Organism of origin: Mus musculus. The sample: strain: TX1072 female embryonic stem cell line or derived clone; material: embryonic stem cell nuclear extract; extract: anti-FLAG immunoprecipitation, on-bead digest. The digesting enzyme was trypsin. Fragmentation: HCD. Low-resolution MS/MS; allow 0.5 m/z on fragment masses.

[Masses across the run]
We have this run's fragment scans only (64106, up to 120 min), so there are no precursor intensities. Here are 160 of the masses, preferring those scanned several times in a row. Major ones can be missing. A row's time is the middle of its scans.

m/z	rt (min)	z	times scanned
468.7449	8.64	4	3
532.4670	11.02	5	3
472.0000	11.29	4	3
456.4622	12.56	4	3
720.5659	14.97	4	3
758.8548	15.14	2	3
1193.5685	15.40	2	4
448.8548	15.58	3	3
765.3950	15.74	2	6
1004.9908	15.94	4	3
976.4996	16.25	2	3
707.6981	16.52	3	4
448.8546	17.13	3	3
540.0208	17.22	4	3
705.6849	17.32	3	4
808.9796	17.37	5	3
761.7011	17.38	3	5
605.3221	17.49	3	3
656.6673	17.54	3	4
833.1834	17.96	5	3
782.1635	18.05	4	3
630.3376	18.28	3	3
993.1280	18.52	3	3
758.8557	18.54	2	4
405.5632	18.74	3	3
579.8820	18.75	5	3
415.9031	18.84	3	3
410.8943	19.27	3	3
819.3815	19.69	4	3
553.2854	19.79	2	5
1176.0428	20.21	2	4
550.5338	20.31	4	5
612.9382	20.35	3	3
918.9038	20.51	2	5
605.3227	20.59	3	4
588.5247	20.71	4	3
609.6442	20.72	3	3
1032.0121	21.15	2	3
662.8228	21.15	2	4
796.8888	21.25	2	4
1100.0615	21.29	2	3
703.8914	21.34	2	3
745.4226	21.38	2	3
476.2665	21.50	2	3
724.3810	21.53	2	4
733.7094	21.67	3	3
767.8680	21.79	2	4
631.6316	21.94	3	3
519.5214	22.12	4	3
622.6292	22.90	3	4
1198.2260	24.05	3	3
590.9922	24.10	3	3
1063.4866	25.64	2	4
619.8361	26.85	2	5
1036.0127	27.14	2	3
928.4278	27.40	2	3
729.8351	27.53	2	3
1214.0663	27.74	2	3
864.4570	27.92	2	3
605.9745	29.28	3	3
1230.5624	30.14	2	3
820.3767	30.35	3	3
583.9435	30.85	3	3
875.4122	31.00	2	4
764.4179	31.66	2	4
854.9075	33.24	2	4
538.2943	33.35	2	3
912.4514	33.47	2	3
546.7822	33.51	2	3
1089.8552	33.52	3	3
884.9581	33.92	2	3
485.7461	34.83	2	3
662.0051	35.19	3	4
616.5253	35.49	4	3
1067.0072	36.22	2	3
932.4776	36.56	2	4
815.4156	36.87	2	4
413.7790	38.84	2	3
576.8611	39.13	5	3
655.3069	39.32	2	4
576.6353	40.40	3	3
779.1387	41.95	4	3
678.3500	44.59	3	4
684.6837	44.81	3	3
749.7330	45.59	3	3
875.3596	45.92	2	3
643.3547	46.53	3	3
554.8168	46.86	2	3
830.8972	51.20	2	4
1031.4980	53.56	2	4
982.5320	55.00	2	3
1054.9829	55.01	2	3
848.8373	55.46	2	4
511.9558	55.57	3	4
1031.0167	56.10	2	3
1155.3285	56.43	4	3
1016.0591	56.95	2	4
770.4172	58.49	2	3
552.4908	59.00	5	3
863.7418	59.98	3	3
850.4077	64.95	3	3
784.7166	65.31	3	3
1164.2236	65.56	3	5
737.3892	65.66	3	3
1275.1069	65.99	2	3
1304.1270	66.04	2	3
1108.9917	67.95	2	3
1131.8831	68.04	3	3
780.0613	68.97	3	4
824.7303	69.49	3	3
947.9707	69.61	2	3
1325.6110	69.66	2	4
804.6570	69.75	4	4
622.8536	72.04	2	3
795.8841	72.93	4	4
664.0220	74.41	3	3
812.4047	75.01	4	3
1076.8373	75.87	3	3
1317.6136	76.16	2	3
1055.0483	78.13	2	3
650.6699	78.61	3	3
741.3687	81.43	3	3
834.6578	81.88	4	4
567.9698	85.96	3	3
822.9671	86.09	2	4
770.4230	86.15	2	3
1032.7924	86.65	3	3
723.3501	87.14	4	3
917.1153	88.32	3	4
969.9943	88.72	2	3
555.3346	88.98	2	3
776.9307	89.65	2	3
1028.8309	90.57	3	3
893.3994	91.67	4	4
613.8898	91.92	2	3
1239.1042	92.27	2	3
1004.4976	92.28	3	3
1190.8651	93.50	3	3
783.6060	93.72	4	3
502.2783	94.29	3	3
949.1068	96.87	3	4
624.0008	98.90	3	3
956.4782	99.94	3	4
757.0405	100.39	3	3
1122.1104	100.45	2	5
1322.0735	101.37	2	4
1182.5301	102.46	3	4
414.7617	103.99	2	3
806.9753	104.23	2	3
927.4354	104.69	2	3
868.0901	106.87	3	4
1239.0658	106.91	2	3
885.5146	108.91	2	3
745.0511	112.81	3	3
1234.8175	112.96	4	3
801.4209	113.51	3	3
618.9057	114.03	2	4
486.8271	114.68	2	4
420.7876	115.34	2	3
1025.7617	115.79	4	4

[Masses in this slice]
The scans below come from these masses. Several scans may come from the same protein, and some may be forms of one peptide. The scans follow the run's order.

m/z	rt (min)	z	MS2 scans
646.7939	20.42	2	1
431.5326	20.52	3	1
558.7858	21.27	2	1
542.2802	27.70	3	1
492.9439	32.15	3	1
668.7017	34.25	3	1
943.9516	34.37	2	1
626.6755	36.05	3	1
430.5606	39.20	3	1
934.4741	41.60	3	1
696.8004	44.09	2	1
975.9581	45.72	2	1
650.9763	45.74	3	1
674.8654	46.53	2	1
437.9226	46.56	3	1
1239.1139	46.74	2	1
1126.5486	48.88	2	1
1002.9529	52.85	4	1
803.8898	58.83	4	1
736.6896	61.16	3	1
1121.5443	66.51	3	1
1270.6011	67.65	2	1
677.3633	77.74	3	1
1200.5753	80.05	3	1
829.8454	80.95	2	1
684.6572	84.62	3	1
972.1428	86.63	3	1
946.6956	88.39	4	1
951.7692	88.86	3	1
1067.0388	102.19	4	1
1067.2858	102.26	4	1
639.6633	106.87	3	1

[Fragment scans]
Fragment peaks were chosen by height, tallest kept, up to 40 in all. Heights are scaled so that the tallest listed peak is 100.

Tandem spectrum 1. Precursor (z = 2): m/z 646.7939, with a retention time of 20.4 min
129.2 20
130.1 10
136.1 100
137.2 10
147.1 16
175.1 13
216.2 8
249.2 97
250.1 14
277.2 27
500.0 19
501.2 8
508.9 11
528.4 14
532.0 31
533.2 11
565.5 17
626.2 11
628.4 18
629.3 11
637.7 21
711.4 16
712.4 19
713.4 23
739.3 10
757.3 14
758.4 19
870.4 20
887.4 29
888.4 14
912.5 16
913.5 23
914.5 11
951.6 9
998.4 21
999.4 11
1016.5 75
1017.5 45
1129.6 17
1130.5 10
Assignment: YLEEDDHMIK (confidence 99%)
From: Nestin (Nes, Q6P5H2)
Marked peaks: 249.2 a2, 1016.5 y8, 1017.5 y8 13C, 887.4 y7, 277.2 b2, 637.7 parent-H2O++, 998.4 y8-H2O, 129.2 y1-H2O, 870.4 y7-NH3, 758.4 y6, 1129.6 y9, 565.5 y9++, 147.1 y1, 888.4 y7 13C, 528.4 y4, 508.9 y8++, 1130.5 y9 13C

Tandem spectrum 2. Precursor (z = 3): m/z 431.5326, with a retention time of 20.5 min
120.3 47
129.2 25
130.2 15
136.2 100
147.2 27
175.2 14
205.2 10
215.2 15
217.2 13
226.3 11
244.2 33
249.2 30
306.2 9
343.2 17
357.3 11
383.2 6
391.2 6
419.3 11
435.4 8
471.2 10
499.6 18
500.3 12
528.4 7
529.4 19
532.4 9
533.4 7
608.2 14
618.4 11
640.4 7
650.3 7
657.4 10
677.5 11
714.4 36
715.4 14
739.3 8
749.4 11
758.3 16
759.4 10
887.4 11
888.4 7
The same neutral mass as scan 1, at another charge and at about the same time. The peaks in common include that scan's y1, y4, y6 and y7.
Assignment: YLEEDDHMIK (confidence 99%)
From: Nestin (Nes, Q6P5H2)
Marked peaks: 136.2 Y immonium, 249.2 a2, 147.2 y1, 758.3 y6, 215.2 y5+++, 887.4 y7, 759.4 y6 13C, 435.4 y7-H2O++, 888.4 y7 13C, 528.4 y4, 650.3 b5, 383.2 b6++, 391.2 y3

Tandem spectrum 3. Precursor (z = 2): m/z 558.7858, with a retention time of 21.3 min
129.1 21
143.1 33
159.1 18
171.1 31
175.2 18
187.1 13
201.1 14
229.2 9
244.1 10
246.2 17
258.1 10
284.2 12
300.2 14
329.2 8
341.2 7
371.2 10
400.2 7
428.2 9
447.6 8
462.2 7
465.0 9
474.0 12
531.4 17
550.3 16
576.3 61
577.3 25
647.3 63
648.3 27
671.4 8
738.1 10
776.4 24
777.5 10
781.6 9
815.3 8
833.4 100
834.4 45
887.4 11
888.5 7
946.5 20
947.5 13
Assignment: GLLGEAGGSEAR (confidence 99%)
From: NEDD4-binding protein 3 (N4bp3, Q8C7U1)
Marked peaks: 833.4 y9, 647.3 y7, 576.3 y6, 834.4 y9 13C, 143.1 a2, 171.1 b2, 648.3 y7 13C, 577.3 y6 13C, 776.4 y8, 946.5 y10, 175.2 y1, 246.2 y2, 947.5 y10 13C, 284.2 b3, 474.0 y10++, 777.5 y8 13C, 229.2 y2-NH3, 815.3 y9-H2O, 462.2 y4, 341.2 b4

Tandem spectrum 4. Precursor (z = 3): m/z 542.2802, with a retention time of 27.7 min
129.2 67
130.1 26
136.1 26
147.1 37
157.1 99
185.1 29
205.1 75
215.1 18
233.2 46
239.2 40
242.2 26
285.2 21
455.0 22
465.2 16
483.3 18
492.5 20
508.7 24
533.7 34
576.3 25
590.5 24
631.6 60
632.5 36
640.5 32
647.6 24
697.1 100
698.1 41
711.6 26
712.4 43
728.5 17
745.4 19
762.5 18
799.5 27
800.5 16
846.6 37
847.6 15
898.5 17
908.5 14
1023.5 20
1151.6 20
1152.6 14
Assignment: TMIQKDLEKEFDK (confidence 99%)
From: Probable helicase senataxin (Setx, A2AKX3)
Marked peaks: 697.1 y11++, 205.1 a2, 129.2 y1-H2O, 233.2 b2, 147.1 y1, 640.5 y10++, 576.3 y9++, 508.7 y12+++, 455.0 y7++, 1023.5 y8, 1151.6 y9, 762.5 y12++, 215.1 b2-H2O, 465.2 y11+++, 1152.6 y9 13C, 908.5 y7

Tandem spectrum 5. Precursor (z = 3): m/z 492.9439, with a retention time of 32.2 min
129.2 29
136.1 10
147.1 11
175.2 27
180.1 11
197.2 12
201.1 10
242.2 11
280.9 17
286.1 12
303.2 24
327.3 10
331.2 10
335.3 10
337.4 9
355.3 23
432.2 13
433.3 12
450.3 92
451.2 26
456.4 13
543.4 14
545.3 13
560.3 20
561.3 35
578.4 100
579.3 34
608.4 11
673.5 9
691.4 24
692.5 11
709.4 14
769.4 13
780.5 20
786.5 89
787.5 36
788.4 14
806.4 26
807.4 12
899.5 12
Assignment: KLLTSQDLQFQR (confidence 99%)
From: Probable helicase senataxin (Setx, A2AKX3)
Marked peaks: 578.4 y4, 450.3 y3, 786.5 b7, 787.5 b7 13C, 561.3 y4-NH3 or y9++, 579.3 y4 13C, 175.2 y1, 806.4 y6, 451.2 y3 13C, 691.4 y5, 303.2 y2, 355.3 b3, 560.3 y4-H2O, 543.4 b5, 456.4 b4, 899.5 b8, 807.4 y6 13C, 242.2 b2, 692.5 y5 13C, 327.3 a3 or b6-H2O++, 673.5 y5-H2O

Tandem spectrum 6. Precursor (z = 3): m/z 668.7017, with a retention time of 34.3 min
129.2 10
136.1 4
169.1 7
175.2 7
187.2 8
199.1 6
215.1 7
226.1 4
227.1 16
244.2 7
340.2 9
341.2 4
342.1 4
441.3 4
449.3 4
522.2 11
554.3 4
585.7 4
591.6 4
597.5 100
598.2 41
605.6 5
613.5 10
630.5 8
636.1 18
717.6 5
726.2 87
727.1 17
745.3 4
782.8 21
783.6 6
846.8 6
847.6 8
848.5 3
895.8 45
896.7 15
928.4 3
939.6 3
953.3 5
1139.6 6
Assignment: VDPELPKPLRNDQEVVR (confidence 99%)
From: Nestin (Nes, Q6P5H2)
Marked peaks: 597.5 y15+++, 726.2 y12++, 895.8 y15++, 782.8 y13++, 636.1 y16+++, 522.2 y13+++, 613.5 y10++, 175.2 y1, 215.1 b2, 953.3 y16++, 554.3 b5, 745.3 y6, 441.3 b4

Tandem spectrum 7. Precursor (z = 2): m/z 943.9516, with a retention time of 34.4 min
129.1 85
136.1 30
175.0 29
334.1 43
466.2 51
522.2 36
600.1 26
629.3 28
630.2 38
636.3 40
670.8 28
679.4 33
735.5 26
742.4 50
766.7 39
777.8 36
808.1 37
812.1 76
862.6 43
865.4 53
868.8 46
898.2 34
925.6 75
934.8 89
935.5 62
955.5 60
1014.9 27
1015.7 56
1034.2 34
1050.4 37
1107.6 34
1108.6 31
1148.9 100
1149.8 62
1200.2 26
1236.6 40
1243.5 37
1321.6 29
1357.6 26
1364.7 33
Assignment: YTKEQEELNDAVGFSR with an M+1 precursor (confidence 99%)
From: Poly(A)-specific ribonuclease PARN (Parn, Q3TUQ8)
Marked peaks: 934.8 parent-H2O++, 865.4 y8, 466.2 y4, 636.3 y6, 1236.6 y11, 522.2 b4, 1107.6 y10, 1364.7 y12, 175.0 y1, 1321.6 b11

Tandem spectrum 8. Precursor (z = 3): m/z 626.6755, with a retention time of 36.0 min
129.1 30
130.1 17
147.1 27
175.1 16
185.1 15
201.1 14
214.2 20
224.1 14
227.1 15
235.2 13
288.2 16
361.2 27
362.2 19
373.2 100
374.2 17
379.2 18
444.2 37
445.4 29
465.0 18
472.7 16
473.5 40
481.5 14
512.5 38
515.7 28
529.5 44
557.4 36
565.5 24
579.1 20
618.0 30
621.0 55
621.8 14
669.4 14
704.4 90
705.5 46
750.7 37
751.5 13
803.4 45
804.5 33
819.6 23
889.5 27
Assignment: QLHPKENDLVFLAPEK (confidence 99%)
From: Probable helicase senataxin (Setx, A2AKX3)
Marked peaks: 373.2 y3, 704.4 y6, 621.0 parent-H2O+++, 705.5 y6 13C, 803.4 y7, 444.2 y4, 750.7 y13++, 557.4 y5, 129.1 y1-H2O, 361.2 b3-H2O, 147.1 y1, 214.2 a2, 379.2 b3, 374.2 y3 13C, 472.7 b8-H2O++, 224.1 b2-H2O

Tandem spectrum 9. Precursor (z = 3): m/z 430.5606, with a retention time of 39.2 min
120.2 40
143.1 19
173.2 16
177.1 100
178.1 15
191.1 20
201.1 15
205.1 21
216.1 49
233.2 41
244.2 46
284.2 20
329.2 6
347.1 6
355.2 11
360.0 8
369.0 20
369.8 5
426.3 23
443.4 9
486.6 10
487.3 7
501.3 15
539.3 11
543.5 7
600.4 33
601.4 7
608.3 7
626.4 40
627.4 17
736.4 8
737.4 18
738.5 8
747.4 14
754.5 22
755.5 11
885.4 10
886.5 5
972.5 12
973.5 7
Assignment: GFLSMQSLAAHK (confidence 99%)
From: NEDD4-binding protein 3 (N4bp3, Q8C7U1)
Marked peaks: 177.1 a2, 120.2 F immonium, 626.4 y6, 426.3 y4, 754.5 y7, 205.1 b2, 284.2 y2, 737.4 y7-NH3, 627.4 y6 13C, 972.5 y9, 539.3 y5, 755.5 y7 13C, 355.2 y3, 885.4 y8, 486.6 y9++, 443.4 y8++, 738.5 y7-NH3 13C, 736.4 y7-H2O, 973.5 y9 13C, 543.5 y10++, 886.5 y8 13C

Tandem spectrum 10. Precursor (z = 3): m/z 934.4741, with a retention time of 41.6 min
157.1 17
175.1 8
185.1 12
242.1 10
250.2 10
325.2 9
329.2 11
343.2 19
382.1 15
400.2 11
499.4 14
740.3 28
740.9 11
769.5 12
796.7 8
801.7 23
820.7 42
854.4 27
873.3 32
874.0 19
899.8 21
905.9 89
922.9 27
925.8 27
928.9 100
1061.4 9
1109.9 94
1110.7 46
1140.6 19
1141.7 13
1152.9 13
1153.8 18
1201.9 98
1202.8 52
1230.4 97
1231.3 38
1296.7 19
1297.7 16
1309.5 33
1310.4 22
Assignment: SPGTGPSPFSSSLGHINHLGGSLDRAPR (confidence 90%)
From: NEDD4-binding protein 3 (N4bp3, Q8C7U1)
Marked peaks: 1201.9 y23++, 1230.4 y24++ or b25++, 1109.9 y21++, 905.9 y27+++, 820.7 y24+++ or b25+++, 1309.5 y26++, 873.3 y26+++, 740.3 y21+++, 854.4 y25+++ or y8-NH3, 801.7 y23+++, 343.2 y3 or b4, 157.1 a2 or y1-H2O, 382.1 b5-H2O, 499.4 y4, 769.5 y22+++, 185.1 b2, 400.2 b5, 242.1 b3, 250.2 y4++, 325.2 b4-H2O or y3-H2O, 1061.4 y20++, 175.1 y1, 796.7 y7-H2O

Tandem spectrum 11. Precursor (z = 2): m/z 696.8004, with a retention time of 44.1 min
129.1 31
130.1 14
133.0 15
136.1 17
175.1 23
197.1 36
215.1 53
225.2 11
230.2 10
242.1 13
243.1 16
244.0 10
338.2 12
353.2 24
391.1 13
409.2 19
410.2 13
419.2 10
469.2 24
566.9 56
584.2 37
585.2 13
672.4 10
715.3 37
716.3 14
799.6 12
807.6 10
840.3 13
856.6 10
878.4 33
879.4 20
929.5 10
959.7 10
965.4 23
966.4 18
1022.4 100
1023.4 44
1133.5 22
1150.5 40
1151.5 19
Assignment: EIQGSYMDMYR (confidence 99%)
From: NEDD4-binding protein 3 (N4bp3, Q8C7U1)
Marked peaks: 1022.4 y8, 566.9 y9-H2O++, 215.1 a2, 1023.4 y8 13C, 1150.5 y9, 584.2 y4, 715.3 y5, 878.4 y6, 353.2 b3-H2O, 469.2 y3, 175.1 y1, 965.4 y7, 1133.5 y9-NH3, 879.4 y6 13C, 1151.5 y9 13C, 966.4 y7 13C, 136.1 Y immonium, 243.1 b2, 716.3 y5 13C, 585.2 y4 13C, 338.2 y2, 225.2 b2-H2O

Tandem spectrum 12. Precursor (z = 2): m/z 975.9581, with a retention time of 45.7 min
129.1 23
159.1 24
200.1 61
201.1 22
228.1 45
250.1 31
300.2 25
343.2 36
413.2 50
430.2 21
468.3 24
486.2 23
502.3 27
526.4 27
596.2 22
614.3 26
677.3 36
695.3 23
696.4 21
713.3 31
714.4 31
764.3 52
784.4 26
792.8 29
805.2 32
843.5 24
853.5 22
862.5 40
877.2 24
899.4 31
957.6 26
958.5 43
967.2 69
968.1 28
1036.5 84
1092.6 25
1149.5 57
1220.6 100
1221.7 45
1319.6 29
Assignment: NLDSTTVAIHDEEIYCK (confidence 99%)
From: Cysteine and glycine-rich protein 2 (Csrp2, P97314)
Marked peaks: 1220.6 y10, 1036.5 y8, 967.2 parent-H2O++, 200.1 a2, 1149.5 y9, 413.2 y3, 1221.7 y10 13C, 228.1 b2, 862.5 y15++, 343.2 b3, 805.2 y14++, 250.1 y2, 899.4 y7, 713.3 b7-H2O or b13++, 1319.6 y11, 526.4 y4, 614.3 b6-H2O, 784.4 y6, 129.1 y1-H2O, 853.5 y15-H2O++, 430.2 b4

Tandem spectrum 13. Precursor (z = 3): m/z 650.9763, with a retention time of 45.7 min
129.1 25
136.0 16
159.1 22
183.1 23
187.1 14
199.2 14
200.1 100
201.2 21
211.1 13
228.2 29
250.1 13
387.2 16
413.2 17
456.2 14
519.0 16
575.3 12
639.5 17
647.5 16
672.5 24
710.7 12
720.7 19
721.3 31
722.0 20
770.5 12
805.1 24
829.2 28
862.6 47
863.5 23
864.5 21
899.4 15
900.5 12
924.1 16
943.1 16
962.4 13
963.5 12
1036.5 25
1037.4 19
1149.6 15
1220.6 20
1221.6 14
Same neutral mass as scan 12, at another charge and at about the same time. The peaks in common include that scan's y2, y3, y7, y8, y9, y10, y14++ and y15++.
Assignment: NLDSTTVAIHDEEIYCK (confidence 99%)
From: Cysteine and glycine-rich protein 2 (Csrp2, P97314)
Marked peaks: 200.1 a2, 862.6 y15++, 228.2 b2, 129.1 y1-H2O, 1036.5 y8, 805.1 y14++, 1220.6 y10, 1037.4 y8 13C, 413.2 y3, 519.0 y8++, 136.0 Y immonium, 1149.6 y9, 899.4 y7, 1221.6 y10 13C, 250.1 y2, 211.1 b2-NH3, 710.7 y12++

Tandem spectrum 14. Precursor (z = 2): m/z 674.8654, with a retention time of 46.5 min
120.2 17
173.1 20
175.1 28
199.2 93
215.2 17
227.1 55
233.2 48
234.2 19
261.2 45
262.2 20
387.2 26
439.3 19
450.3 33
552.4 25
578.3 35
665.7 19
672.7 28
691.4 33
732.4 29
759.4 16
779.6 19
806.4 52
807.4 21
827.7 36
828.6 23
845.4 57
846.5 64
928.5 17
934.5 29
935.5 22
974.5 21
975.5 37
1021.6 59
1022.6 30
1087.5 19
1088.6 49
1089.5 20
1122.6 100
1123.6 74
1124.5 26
Compared with scan 5, the neutral mass is about 128.09 Da lighter. Shared peaks include scan 5's y1, y3, y4, y5 and y6. Shifted by that mass: that scan's b3 to 227.1 (b2 here).
Assignment: LLTSQDLQFQR (confidence 99%)
From: Probable helicase senataxin (Setx, A2AKX3)
Marked peaks: 1122.6 y9, 199.2 a2, 1123.6 y9 13C, 1021.6 y8, 227.1 b2, 806.4 y6, 578.3 y4, 450.3 y3, 691.4 y5, 1022.6 y8 13C, 934.5 y7, 175.1 y1, 387.2 a4, 935.5 y7 13C, 807.4 y6 13C, 665.7 parent-H2O++, 120.2 F immonium

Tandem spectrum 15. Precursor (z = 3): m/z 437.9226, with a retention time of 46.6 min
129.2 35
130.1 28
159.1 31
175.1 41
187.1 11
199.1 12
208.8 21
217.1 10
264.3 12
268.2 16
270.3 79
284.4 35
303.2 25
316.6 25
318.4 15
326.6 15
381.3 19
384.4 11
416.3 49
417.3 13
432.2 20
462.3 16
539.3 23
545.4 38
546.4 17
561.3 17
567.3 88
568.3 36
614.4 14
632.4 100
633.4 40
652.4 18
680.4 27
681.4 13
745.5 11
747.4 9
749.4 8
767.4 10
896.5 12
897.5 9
Assignment: [Gln->pyro-Glu]-QRLWLSELKR (confidence 99%)
From: NEDD4-binding protein 3 (N4bp3, Q8C7U1)
Marked peaks: 632.4 y5, 567.3 b4, 416.3 y3, 175.1 y1, 633.4 y5 13C, 545.4 y4, 568.3 b4 13C, 284.4 b4++, 159.1 W immonium, 680.4 b5, 303.2 y2, 316.6 y5++, 539.3 a4, 208.8 y3++, 432.2 parent-H2O+++, 381.3 b3, 546.4 y4 13C, 268.2 b2, 614.4 y5-H2O, 417.3 y3 13C, 681.4 b5 13C, 896.5 b7, 384.4 b6++, 745.5 y6, 767.4 b6, 897.5 b7 13C, 749.4 b6-H2O

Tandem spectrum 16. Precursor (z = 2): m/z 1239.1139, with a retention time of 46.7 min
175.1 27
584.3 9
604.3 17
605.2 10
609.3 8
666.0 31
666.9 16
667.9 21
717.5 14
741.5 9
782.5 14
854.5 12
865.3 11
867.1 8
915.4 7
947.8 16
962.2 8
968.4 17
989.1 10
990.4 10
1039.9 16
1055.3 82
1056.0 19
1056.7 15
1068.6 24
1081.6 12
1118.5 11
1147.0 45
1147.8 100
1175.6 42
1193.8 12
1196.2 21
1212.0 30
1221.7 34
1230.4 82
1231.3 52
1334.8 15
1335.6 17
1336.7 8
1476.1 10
Against scan 10, this peptide measures about 324.19 Da lighter. Shared peaks include that scan's y1. Moved by the same mass, divided by the ion's charge: that scan's y21++ to 947.8 (y18++ here), y23++ to 1039.9 (y20++ here), y26++ to 1147.0 (y23++ here).
Assignment: SPGTGPSPFSSSLGHINHLGGSLDR (confidence 99%)
From: NEDD4-binding protein 3 (N4bp3, Q8C7U1)
Marked peaks: 1230.4 parent-H2O++, 1147.0 y23++, 175.1 y1, 968.4 y9, 604.3 y6, 947.8 y18++, 1039.9 y20++, 717.5 y7, 854.5 y8, 1081.6 y10, 1118.5 y22++, 584.3 b7, 915.4 b10

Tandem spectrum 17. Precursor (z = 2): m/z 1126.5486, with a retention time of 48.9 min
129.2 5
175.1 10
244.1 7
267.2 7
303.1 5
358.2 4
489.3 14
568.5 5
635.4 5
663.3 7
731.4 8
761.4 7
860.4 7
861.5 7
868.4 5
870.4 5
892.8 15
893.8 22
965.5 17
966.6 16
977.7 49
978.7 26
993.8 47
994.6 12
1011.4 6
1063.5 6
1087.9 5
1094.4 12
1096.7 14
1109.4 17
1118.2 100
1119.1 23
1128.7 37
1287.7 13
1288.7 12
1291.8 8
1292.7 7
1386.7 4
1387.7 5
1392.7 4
Assignment: HEAEVQRDNLAEELESVAGR (confidence 90%)
From: Nestin (Nes, Q6P5H2)
Marked peaks: 993.8 y18++, 893.8 y16++, 965.5 b8, 489.3 y5, 1287.7 y12, 1288.7 y12 13C, 175.1 y1, 731.4 y7, 860.4 y8, 761.4 b13++, 267.2 b2, 303.1 y3, 635.4 y12-H2O++, 1392.7 b12

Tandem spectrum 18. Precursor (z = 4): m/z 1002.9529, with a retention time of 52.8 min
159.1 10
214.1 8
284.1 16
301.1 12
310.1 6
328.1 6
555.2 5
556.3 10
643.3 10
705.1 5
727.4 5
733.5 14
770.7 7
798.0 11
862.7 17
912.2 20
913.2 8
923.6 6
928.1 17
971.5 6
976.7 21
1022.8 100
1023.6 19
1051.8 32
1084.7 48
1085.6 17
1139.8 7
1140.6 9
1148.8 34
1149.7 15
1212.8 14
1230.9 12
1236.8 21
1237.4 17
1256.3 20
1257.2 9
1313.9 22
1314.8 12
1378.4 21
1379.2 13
Assignment: WNPETVESPGGVEDSQQCLEVEEGPEREQHQESLR with an M+1 precursor (confidence 50%) or WNPETVESPGGVEDSQQ[Deamidated]CLEVEEGPEREQHQESLR (confidence 15%) or WNPETVESPGGVEDSQ[Deamidated]QCLEVEEGPEREQHQESLR (confidence 10%) or WNPETVESPGGVEDSQQCLEVEEGPEREQHQ[Deamidated]ESLR (confidence 5%)
From: Nestin (Nes, Q6P5H2), if the peptide is right
Marked peaks (best match): 1022.8 y27+++, 1084.7 y18++, 1148.8 y19++, 1051.8 y28+++, 1313.9 y22++, 1378.4 y23++, 976.7 y16++, 1236.8 y33+++, 912.2 y15++ or b17-H2O++, 1256.3 y21++, 862.7 y14++, 284.1 b2-NH3, 733.5 y12++, 1212.8 y20++, 301.1 b2, 798.0 y13++, 159.1 W immonium, 1139.8 y19-H2O++, 971.5 y25+++, 705.1 y11++, 727.4 b6

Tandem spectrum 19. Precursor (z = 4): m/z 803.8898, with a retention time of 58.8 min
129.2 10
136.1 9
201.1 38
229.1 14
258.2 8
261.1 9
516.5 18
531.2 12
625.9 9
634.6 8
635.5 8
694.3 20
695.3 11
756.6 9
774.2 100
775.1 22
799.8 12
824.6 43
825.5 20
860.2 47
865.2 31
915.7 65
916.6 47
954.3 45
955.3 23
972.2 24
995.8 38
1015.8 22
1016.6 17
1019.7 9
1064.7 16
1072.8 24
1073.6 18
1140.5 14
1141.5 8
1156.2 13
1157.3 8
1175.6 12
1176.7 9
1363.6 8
Assignment: DLTESDLKSADMGMATPSSSVERDSTILQK (confidence 90%)
From: Probable helicase senataxin (Setx, A2AKX3)
Marked peaks: 774.2 b7 or y14++, 860.2 y16++, 954.3 y18++, 824.6 y15++, 995.8 y28+++, 201.1 a2, 229.1 b2, 1156.2 y22++, 531.2 b10++, 1175.6 b11, 799.8 parent-H2O++++, 129.2 y1-H2O, 1019.7 y19++, 1176.7 b11 13C, 1363.6 b13, 258.2 y2-NH3

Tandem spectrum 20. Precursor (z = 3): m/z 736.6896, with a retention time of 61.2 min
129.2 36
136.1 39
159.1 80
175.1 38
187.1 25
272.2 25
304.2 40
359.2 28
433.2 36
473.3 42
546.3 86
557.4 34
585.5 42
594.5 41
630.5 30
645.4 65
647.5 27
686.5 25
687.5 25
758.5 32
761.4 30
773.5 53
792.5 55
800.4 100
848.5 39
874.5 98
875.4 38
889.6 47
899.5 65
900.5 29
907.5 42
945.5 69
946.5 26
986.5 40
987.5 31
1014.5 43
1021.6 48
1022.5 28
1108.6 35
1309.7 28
Assignment: RDLGDQDVSNSFTQVLEER (confidence 99%)
From: NEDD4-binding protein 3 (N4bp3, Q8C7U1)
Marked peaks: 800.4 b7, 874.5 y7, 546.3 y4, 645.4 y5, 899.5 b8, 773.5 y6, 1021.6 y8, 585.5 b11-H2O++, 594.5 b11++, 986.5 b9, 304.2 y2, 875.4 y7 13C, 175.1 y1, 129.2 a1, 433.2 y3, 1108.6 y9, 557.4 b5, 987.5 b9 13C, 900.5 b8 13C, 1309.7 y11, 1022.5 y8 13C, 272.2 b2

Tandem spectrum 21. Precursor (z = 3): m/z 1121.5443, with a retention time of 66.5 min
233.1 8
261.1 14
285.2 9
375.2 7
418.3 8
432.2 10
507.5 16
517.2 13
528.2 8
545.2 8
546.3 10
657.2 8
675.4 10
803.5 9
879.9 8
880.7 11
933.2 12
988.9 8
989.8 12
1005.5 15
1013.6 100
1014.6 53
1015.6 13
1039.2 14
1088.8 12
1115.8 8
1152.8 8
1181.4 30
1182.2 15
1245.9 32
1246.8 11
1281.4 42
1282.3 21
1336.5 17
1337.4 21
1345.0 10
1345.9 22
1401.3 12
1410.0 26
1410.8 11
Assignment: MENGLEQAEGQVVLHGDEDQGIPLQEQGTLK (confidence 99%)
From: Nestin (Nes, Q6P5H2)
Marked peaks: 1013.6 y9, 1014.6 y9 13C, 1281.4 y24++, 1245.9 y23++, 1181.4 y22++, 1410.0 y26++, 507.5 y9++, 1039.2 y19++, 261.1 b2, 517.2 a5, 933.2 y17++, 1088.8 y20++, 989.8 y18++, 675.4 y6, 432.2 b4, 546.3 y5, 1345.0 y25++ or b25++, 803.5 y7, 233.1 a2, 528.2 b5-NH3 or y5-H2O, 1152.8 y21++, 545.2 b5, 1115.8 parent-H2O+++, 418.3 y4, 375.2 b3

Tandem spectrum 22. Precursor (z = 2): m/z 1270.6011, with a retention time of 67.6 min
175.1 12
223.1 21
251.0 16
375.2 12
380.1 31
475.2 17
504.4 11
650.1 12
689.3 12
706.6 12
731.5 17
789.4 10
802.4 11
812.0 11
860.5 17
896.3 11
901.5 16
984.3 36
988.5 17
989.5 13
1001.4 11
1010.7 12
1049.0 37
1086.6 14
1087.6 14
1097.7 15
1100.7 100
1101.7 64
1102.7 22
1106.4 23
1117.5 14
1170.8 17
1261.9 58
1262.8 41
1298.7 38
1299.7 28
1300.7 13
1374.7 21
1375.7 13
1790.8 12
Assignment: SLEDESQETFGSLEKENLESLR (confidence 99%)
From: Nestin (Nes, Q6P5H2)
Marked peaks: 1261.9 parent-H2O++, 1049.0 y18++, 984.3 y17++, 1106.4 y19++, 1374.7 y12, 731.5 y6, 988.5 y8, 1170.8 y20++, 860.5 y7, 901.5 b8-NH3, 1117.5 y9, 1375.7 y12 13C, 989.5 y8 13C, 175.1 y1, 375.2 y3, 1001.4 b9-H2O, 812.0 y14++, 504.4 y4, 789.4 b7

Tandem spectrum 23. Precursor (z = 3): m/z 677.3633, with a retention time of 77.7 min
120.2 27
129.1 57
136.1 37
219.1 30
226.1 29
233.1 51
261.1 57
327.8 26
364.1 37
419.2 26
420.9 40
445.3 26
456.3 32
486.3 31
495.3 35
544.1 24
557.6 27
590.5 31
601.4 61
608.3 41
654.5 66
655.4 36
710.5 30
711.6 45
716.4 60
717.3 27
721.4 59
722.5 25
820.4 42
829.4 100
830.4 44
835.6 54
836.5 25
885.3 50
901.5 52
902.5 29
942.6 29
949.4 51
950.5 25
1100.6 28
Assignment: FLVHN[Deamidated]VKELEVLLMCNK (confidence 65%)
From: Large ribosomal subunit protein eL32 (Rpl32, P62911), if the peptide is right
Marked peaks: 721.4 y6, 129.1 y1-H2O, 261.1 y2 or b2, 949.4 y8, 233.1 a2, 885.3 y15++ or b15++, 820.4 y7, 608.3 y5, 364.1 y3, 495.3 y4, 942.6 b16++, 557.6 y14+++, 722.5 y6 13C

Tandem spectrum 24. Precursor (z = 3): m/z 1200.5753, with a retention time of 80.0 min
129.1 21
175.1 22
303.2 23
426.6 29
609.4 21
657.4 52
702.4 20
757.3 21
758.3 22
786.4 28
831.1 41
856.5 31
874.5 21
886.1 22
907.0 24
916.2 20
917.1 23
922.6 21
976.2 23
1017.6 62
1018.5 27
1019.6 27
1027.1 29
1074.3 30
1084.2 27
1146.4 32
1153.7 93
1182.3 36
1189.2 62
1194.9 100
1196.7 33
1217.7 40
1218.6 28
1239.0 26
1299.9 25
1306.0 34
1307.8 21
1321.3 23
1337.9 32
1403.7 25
Assignment: GQGGEEKAVEEGELLQDAVGEAWSLGSSEPKEQR (confidence 90%)
From: Nestin (Nes, Q6P5H2)
Marked peaks: 1194.9 parent-H2O+++, 1017.6 y9, 657.4 y5, 831.1 y15++, 1217.7 y11, 856.5 b9, 1218.6 y11 13C, 786.4 y6, 1018.5 y9 13C, 1403.7 y12, 907.0 y17-H2O++, 303.2 y2, 175.1 y1, 757.3 b8, 609.4 y11++, 702.4 y12++, 916.2 y17++

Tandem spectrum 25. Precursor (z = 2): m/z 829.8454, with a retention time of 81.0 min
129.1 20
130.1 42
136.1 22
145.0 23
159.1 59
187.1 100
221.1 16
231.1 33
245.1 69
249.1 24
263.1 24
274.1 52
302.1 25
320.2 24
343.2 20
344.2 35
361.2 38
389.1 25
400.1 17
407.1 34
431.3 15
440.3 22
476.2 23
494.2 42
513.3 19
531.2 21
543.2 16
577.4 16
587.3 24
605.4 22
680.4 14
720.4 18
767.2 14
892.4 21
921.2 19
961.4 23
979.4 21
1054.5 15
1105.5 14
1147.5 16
Assignment: FTLSGVDGDSWSSGED (confidence 99%)
From: Nestin (Nes, Q6P5H2)
Marked peaks: 245.1 y2-H2O, 159.1 W immonium, 494.2 y5, 344.2 b3-H2O, 407.1 y4, 231.1 b2-H2O, 302.1 y3-H2O, 389.1 y4-H2O, 320.2 y3, 263.1 y2, 249.1 b2, 587.3 b6-H2O, 961.4 b10-H2O, 476.2 y5-H2O, 605.4 b6, 979.4 b10, 892.4 b9, 720.4 b7, 1147.5 b11-H2O, 221.1 a2, 577.4 a6, 431.3 b4-H2O, 1054.5 y10, 680.4 y6, 767.2 y7

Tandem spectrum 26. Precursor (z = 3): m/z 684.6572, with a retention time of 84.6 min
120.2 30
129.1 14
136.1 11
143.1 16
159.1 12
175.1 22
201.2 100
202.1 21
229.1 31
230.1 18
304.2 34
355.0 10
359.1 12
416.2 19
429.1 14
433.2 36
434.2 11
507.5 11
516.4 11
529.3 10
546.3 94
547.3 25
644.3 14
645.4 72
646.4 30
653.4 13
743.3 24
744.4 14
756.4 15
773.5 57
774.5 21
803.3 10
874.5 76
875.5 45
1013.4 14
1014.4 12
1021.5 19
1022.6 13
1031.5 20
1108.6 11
Against scan 20, this peptide measures about 156.10 Da lighter. The peaks in common include that scan's y2, y3, y4, y5, y6, y7, y8 and y9. Moved by the same mass, divided by the ion's charge: scan 20's b7 to 644.3 (b6 here), b8 to 743.3 (b7 here), b11++ to 516.4 (b10++ here).
Assignment: DLGDQDVSNSFTQVLEER (confidence 99%)
From: NEDD4-binding protein 3 (N4bp3, Q8C7U1)
Marked peaks: 201.2 a2, 546.3 y4, 874.5 y7, 645.4 y5, 773.5 y6, 875.5 y7 13C, 433.2 y3, 304.2 y2, 229.1 b2, 120.2 F immonium, 646.4 y5 13C, 547.3 y4 13C, 743.3 b7, 175.1 y1, 774.5 y6 13C, 1031.5 b10, 1021.5 y8, 416.2 y3-NH3, 756.4 y6-NH3, 1013.4 b10-H2O, 744.4 b7 13C, 644.3 b6, 1022.6 y8 13C, 1014.4 b10-H2O 13C, 516.4 b10++, 507.5 b10-H2O++, 434.2 y3 13C, 1108.6 y9, 529.3 b5

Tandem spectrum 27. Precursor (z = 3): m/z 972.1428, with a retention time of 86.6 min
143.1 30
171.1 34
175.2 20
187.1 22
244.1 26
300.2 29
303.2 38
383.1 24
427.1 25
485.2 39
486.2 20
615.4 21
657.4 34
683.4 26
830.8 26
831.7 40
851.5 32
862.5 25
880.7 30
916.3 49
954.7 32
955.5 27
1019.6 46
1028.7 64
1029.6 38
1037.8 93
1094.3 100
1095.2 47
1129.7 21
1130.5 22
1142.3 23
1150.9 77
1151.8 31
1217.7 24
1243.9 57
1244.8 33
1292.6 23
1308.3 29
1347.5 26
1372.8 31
Compared with scan 24, the neutral mass is about 685.30 Da lighter. Recurring here: that scan's y1, y2, y5, y11, y15++ and y17++. Moved by the same mass: that scan's b9 to 171.1 (b2 here).
Assignment: AVEEGELLQDAVGEAWSLGSSEPKEQR (confidence 99%)
From: Nestin (Nes, Q6P5H2)
Marked peaks: 1094.3 y20++, 1037.8 y19++, 1150.9 y21++, 1243.9 y23++, 916.3 y17++, 303.2 y2, 657.4 y5, 171.1 b2, 1372.8 y25++, 880.7 y16++, 143.1 a2, 300.2 b3, 1308.3 y24++, 830.8 y15++, 1217.7 y11, 1130.5 y10, 615.4 b6, 1129.7 b22++, 175.2 y1

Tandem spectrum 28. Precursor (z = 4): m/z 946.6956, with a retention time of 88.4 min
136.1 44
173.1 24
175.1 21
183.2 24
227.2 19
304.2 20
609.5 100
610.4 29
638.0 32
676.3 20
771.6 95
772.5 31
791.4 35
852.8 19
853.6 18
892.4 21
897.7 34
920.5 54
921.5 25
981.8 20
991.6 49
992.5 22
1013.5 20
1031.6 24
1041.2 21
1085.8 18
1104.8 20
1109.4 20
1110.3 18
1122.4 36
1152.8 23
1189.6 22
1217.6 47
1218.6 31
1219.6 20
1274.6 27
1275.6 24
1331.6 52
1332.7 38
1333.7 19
Assignment: SSEEQNLESLITFKEESQYPLGGPEAEDQMLER (confidence 90%)
From: Nestin (Nes, Q6P5H2)
Marked peaks: 609.5 y10++, 771.6 y14++, 920.5 y7, 1331.6 y12 or b12, 991.6 y8, 1217.6 y10, 136.1 Y immonium, 1122.4 b19++, 791.4 y6, 638.0 y11++, 1218.6 y10 13C, 1274.6 y11, 921.5 y7 13C, 1275.6 y11 13C, 992.5 y8 13C, 175.1 y1 or b2, 676.3 y5, 304.2 y2 or b3

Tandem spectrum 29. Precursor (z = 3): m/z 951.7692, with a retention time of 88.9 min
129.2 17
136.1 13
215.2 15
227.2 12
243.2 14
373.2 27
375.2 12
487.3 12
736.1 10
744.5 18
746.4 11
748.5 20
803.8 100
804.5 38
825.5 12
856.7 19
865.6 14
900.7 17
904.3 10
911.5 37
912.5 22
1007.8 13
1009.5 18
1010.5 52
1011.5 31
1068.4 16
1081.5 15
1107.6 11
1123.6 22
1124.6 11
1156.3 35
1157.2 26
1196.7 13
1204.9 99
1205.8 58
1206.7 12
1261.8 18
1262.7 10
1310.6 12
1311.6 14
Assignment: LEPEPHFDDMVTCSQIVYNFNPEK with an M+1 precursor (confidence 90%)
From: Probable helicase senataxin (Setx, A2AKX3)
Marked peaks: 1010.5 y8, 911.5 y7, 1011.5 y8 13C, 373.2 y3, 912.5 y7 13C, 1123.6 y9, 748.5 y6, 129.2 y1-H2O, 215.2 a2, 243.2 b2, 865.6 b15++, 136.1 Y immonium, 1310.6 b11, 487.3 y4, 1124.6 y9 13C

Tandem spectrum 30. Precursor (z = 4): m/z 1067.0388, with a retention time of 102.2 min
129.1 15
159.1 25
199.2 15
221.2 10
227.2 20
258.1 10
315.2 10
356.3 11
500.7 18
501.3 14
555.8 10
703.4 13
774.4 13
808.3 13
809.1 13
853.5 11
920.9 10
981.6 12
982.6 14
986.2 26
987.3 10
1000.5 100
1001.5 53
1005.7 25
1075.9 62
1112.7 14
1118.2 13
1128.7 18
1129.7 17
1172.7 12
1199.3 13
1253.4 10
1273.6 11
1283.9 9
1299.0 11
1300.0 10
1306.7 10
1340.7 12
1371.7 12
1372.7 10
Assignment: LLEPCSPIPILTDAHELQPQAEGIQEAGWQPEAGTEALGR (confidence 90%)
From: Nestin (Nes, Q6P5H2)
Marked peaks: 1000.5 y10, 1001.5 y10 13C, 986.2 b18++, 159.1 W immonium, 227.2 b2, 1128.7 y11, 500.7 y10++, 199.2 a2, 982.6 y10-H2O, 774.4 y8, 703.4 y7, 1371.7 y13, 853.5 b8, 356.3 b3, 1372.7 y13 13C, 1283.9 b24++

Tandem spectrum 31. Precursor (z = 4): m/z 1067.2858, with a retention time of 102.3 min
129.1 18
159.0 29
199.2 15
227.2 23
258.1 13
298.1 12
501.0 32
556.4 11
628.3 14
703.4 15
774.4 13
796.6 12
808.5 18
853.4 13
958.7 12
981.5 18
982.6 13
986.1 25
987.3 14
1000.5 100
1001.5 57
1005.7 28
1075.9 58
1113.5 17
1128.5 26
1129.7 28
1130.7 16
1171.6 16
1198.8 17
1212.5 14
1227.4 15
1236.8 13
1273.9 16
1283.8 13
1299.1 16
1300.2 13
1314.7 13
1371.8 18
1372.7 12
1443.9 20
Assignment: LLEPCSPIPILTDAHELQPQAEGIQEAGWQPEAGTEALGR with an M+1 precursor (confidence 85%)
From: Nestin (Nes, Q6P5H2)
Marked peaks: 1000.5 y10, 1001.5 y10 13C, 501.0 y10++, 159.0 W immonium, 1128.5 y11, 986.1 b18++, 227.2 b2, 1371.8 y13, 1198.8 b22++, 1227.4 b23++, 703.4 y7, 199.2 a2, 1212.5 y23++, 628.3 y6-H2O, 1283.8 b24++, 1314.7 y12, 853.4 b8, 774.4 y8, 1372.7 y13 13C, 958.7 y27+++, 556.4 b5

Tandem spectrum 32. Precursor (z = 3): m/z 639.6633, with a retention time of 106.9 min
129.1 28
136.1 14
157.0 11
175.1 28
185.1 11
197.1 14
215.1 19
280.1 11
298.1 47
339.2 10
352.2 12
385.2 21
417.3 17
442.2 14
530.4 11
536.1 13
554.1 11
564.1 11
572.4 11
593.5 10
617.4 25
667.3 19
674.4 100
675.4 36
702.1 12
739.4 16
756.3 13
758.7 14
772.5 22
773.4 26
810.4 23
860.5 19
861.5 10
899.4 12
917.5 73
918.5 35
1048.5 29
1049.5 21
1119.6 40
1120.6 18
Assignment: [Acetyl]-ATTSGPAGIAMGSVGSLLER (confidence 99%)
From: NEDD4-binding protein 3 (N4bp3, Q8C7U1)
Marked peaks: 674.4 y6, 917.5 y9, 298.1 b3-H2O, 1119.6 y11, 675.4 y6 13C, 918.5 y9 13C, 1048.5 y10, 175.1 y1, 773.4 y7, 617.4 y5, 385.2 b4-H2O, 1049.5 y10 13C, 860.5 y8, 667.3 b8-H2O, 215.1 b2, 1120.6 y11 13C, 417.3 y3, 197.1 b2-H2O, 442.2 b5-H2O, 756.3 y7-NH3, 899.4 y9-H2O, 530.4 y4, 157.0 y1-H2O, 861.5 y8 13C

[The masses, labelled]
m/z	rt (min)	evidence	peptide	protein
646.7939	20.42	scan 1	YLEEDDHMIK	Nes
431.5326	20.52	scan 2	YLEEDDHMIK	Nes
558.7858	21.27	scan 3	GLLGEAGGSEAR	N4bp3
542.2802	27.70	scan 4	TMIQKDLEKEFDK	Setx
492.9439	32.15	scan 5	KLLTSQDLQFQR	Setx
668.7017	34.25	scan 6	VDPELPKPLRNDQEVVR	Nes
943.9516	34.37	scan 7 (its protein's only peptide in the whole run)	YTKEQEELNDAVGFSR with an M+1 precursor	Parn (rests on one peptide)
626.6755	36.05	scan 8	QLHPKENDLVFLAPEK	Setx
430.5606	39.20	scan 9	GFLSMQSLAAHK	N4bp3
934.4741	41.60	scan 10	SPGTGPSPFSSSLGHINHLGGSLDRAPR	N4bp3
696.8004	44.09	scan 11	EIQGSYMDMYR	N4bp3
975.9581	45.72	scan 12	NLDSTTVAIHDEEIYCK	Csrp2
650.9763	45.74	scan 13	NLDSTTVAIHDEEIYCK	Csrp2
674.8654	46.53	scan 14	LLTSQDLQFQR	Setx
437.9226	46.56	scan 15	[Gln->pyro-Glu]-QRLWLSELKR	N4bp3
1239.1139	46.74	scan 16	SPGTGPSPFSSSLGHINHLGGSLDR	N4bp3
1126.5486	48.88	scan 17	HEAEVQRDNLAEELESVAGR	Nes
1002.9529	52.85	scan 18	WNPETVESPGGVEDSQQCLEVEEGPEREQHQESLR with an M+1 precursor (uncertain)	Nes, if the peptide is right
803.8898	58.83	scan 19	DLTESDLKSADMGMATPSSSVERDSTILQK	Setx
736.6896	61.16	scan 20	RDLGDQDVSNSFTQVLEER	N4bp3
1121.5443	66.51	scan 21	MENGLEQAEGQVVLHGDEDQGIPLQEQGTLK	Nes
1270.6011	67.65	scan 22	SLEDESQETFGSLEKENLESLR	Nes
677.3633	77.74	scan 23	FLVHN[Deamidated]VKELEVLLMCNK (uncertain)	Rpl32, if the peptide is right
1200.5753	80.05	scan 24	GQGGEEKAVEEGELLQDAVGEAWSLGSSEPKEQR	Nes
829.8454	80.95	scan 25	FTLSGVDGDSWSSGED	Nes
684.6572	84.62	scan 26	DLGDQDVSNSFTQVLEER	N4bp3
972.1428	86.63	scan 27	AVEEGELLQDAVGEAWSLGSSEPKEQR	Nes
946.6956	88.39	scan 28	SSEEQNLESLITFKEESQYPLGGPEAEDQMLER	Nes
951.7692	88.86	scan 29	LEPEPHFDDMVTCSQIVYNFNPEK with an M+1 precursor	Setx
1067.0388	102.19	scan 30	LLEPCSPIPILTDAHELQPQAEGIQEAGWQPEAGTEALGR	Nes
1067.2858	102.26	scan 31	LLEPCSPIPILTDAHELQPQAEGIQEAGWQPEAGTEALGR with an M+1 precursor	Nes
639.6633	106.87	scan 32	[Acetyl]-ATTSGPAGIAMGSVGSLLER	N4bp3

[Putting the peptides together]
- Scans 1, 2, 6, 17, 21, 22, 24, 25, 27, 28, 30 and 31: 10 peptides of Nestin (Nes, Q6P5H2). These scans cover residues 75-94, 644-676, 897-906, 1010-1031, 1067-1083, 1264-1297, 1476-1515, 1801-1831 and 1849-1864 of its 1864 residues. Scan 18 may belong here too.
- Scans 3, 9, 10, 11, 15, 16, 20, 26 and 32: 9 peptides of NEDD4-binding protein 3 (N4bp3, Q8C7U1). These scans cover residues 2-21, 123-134, 194-221, 264-292, 444-455 and 499-509 of its 537 residues.
- Scans 4, 5, 8, 14, 19 and 29: 6 peptides of Probable helicase senataxin (Setx, A2AKX3). These scans cover residues 340-363, 1181-1210, 1329-1340, 1783-1798 and 2329-2341 of its 2646 residues.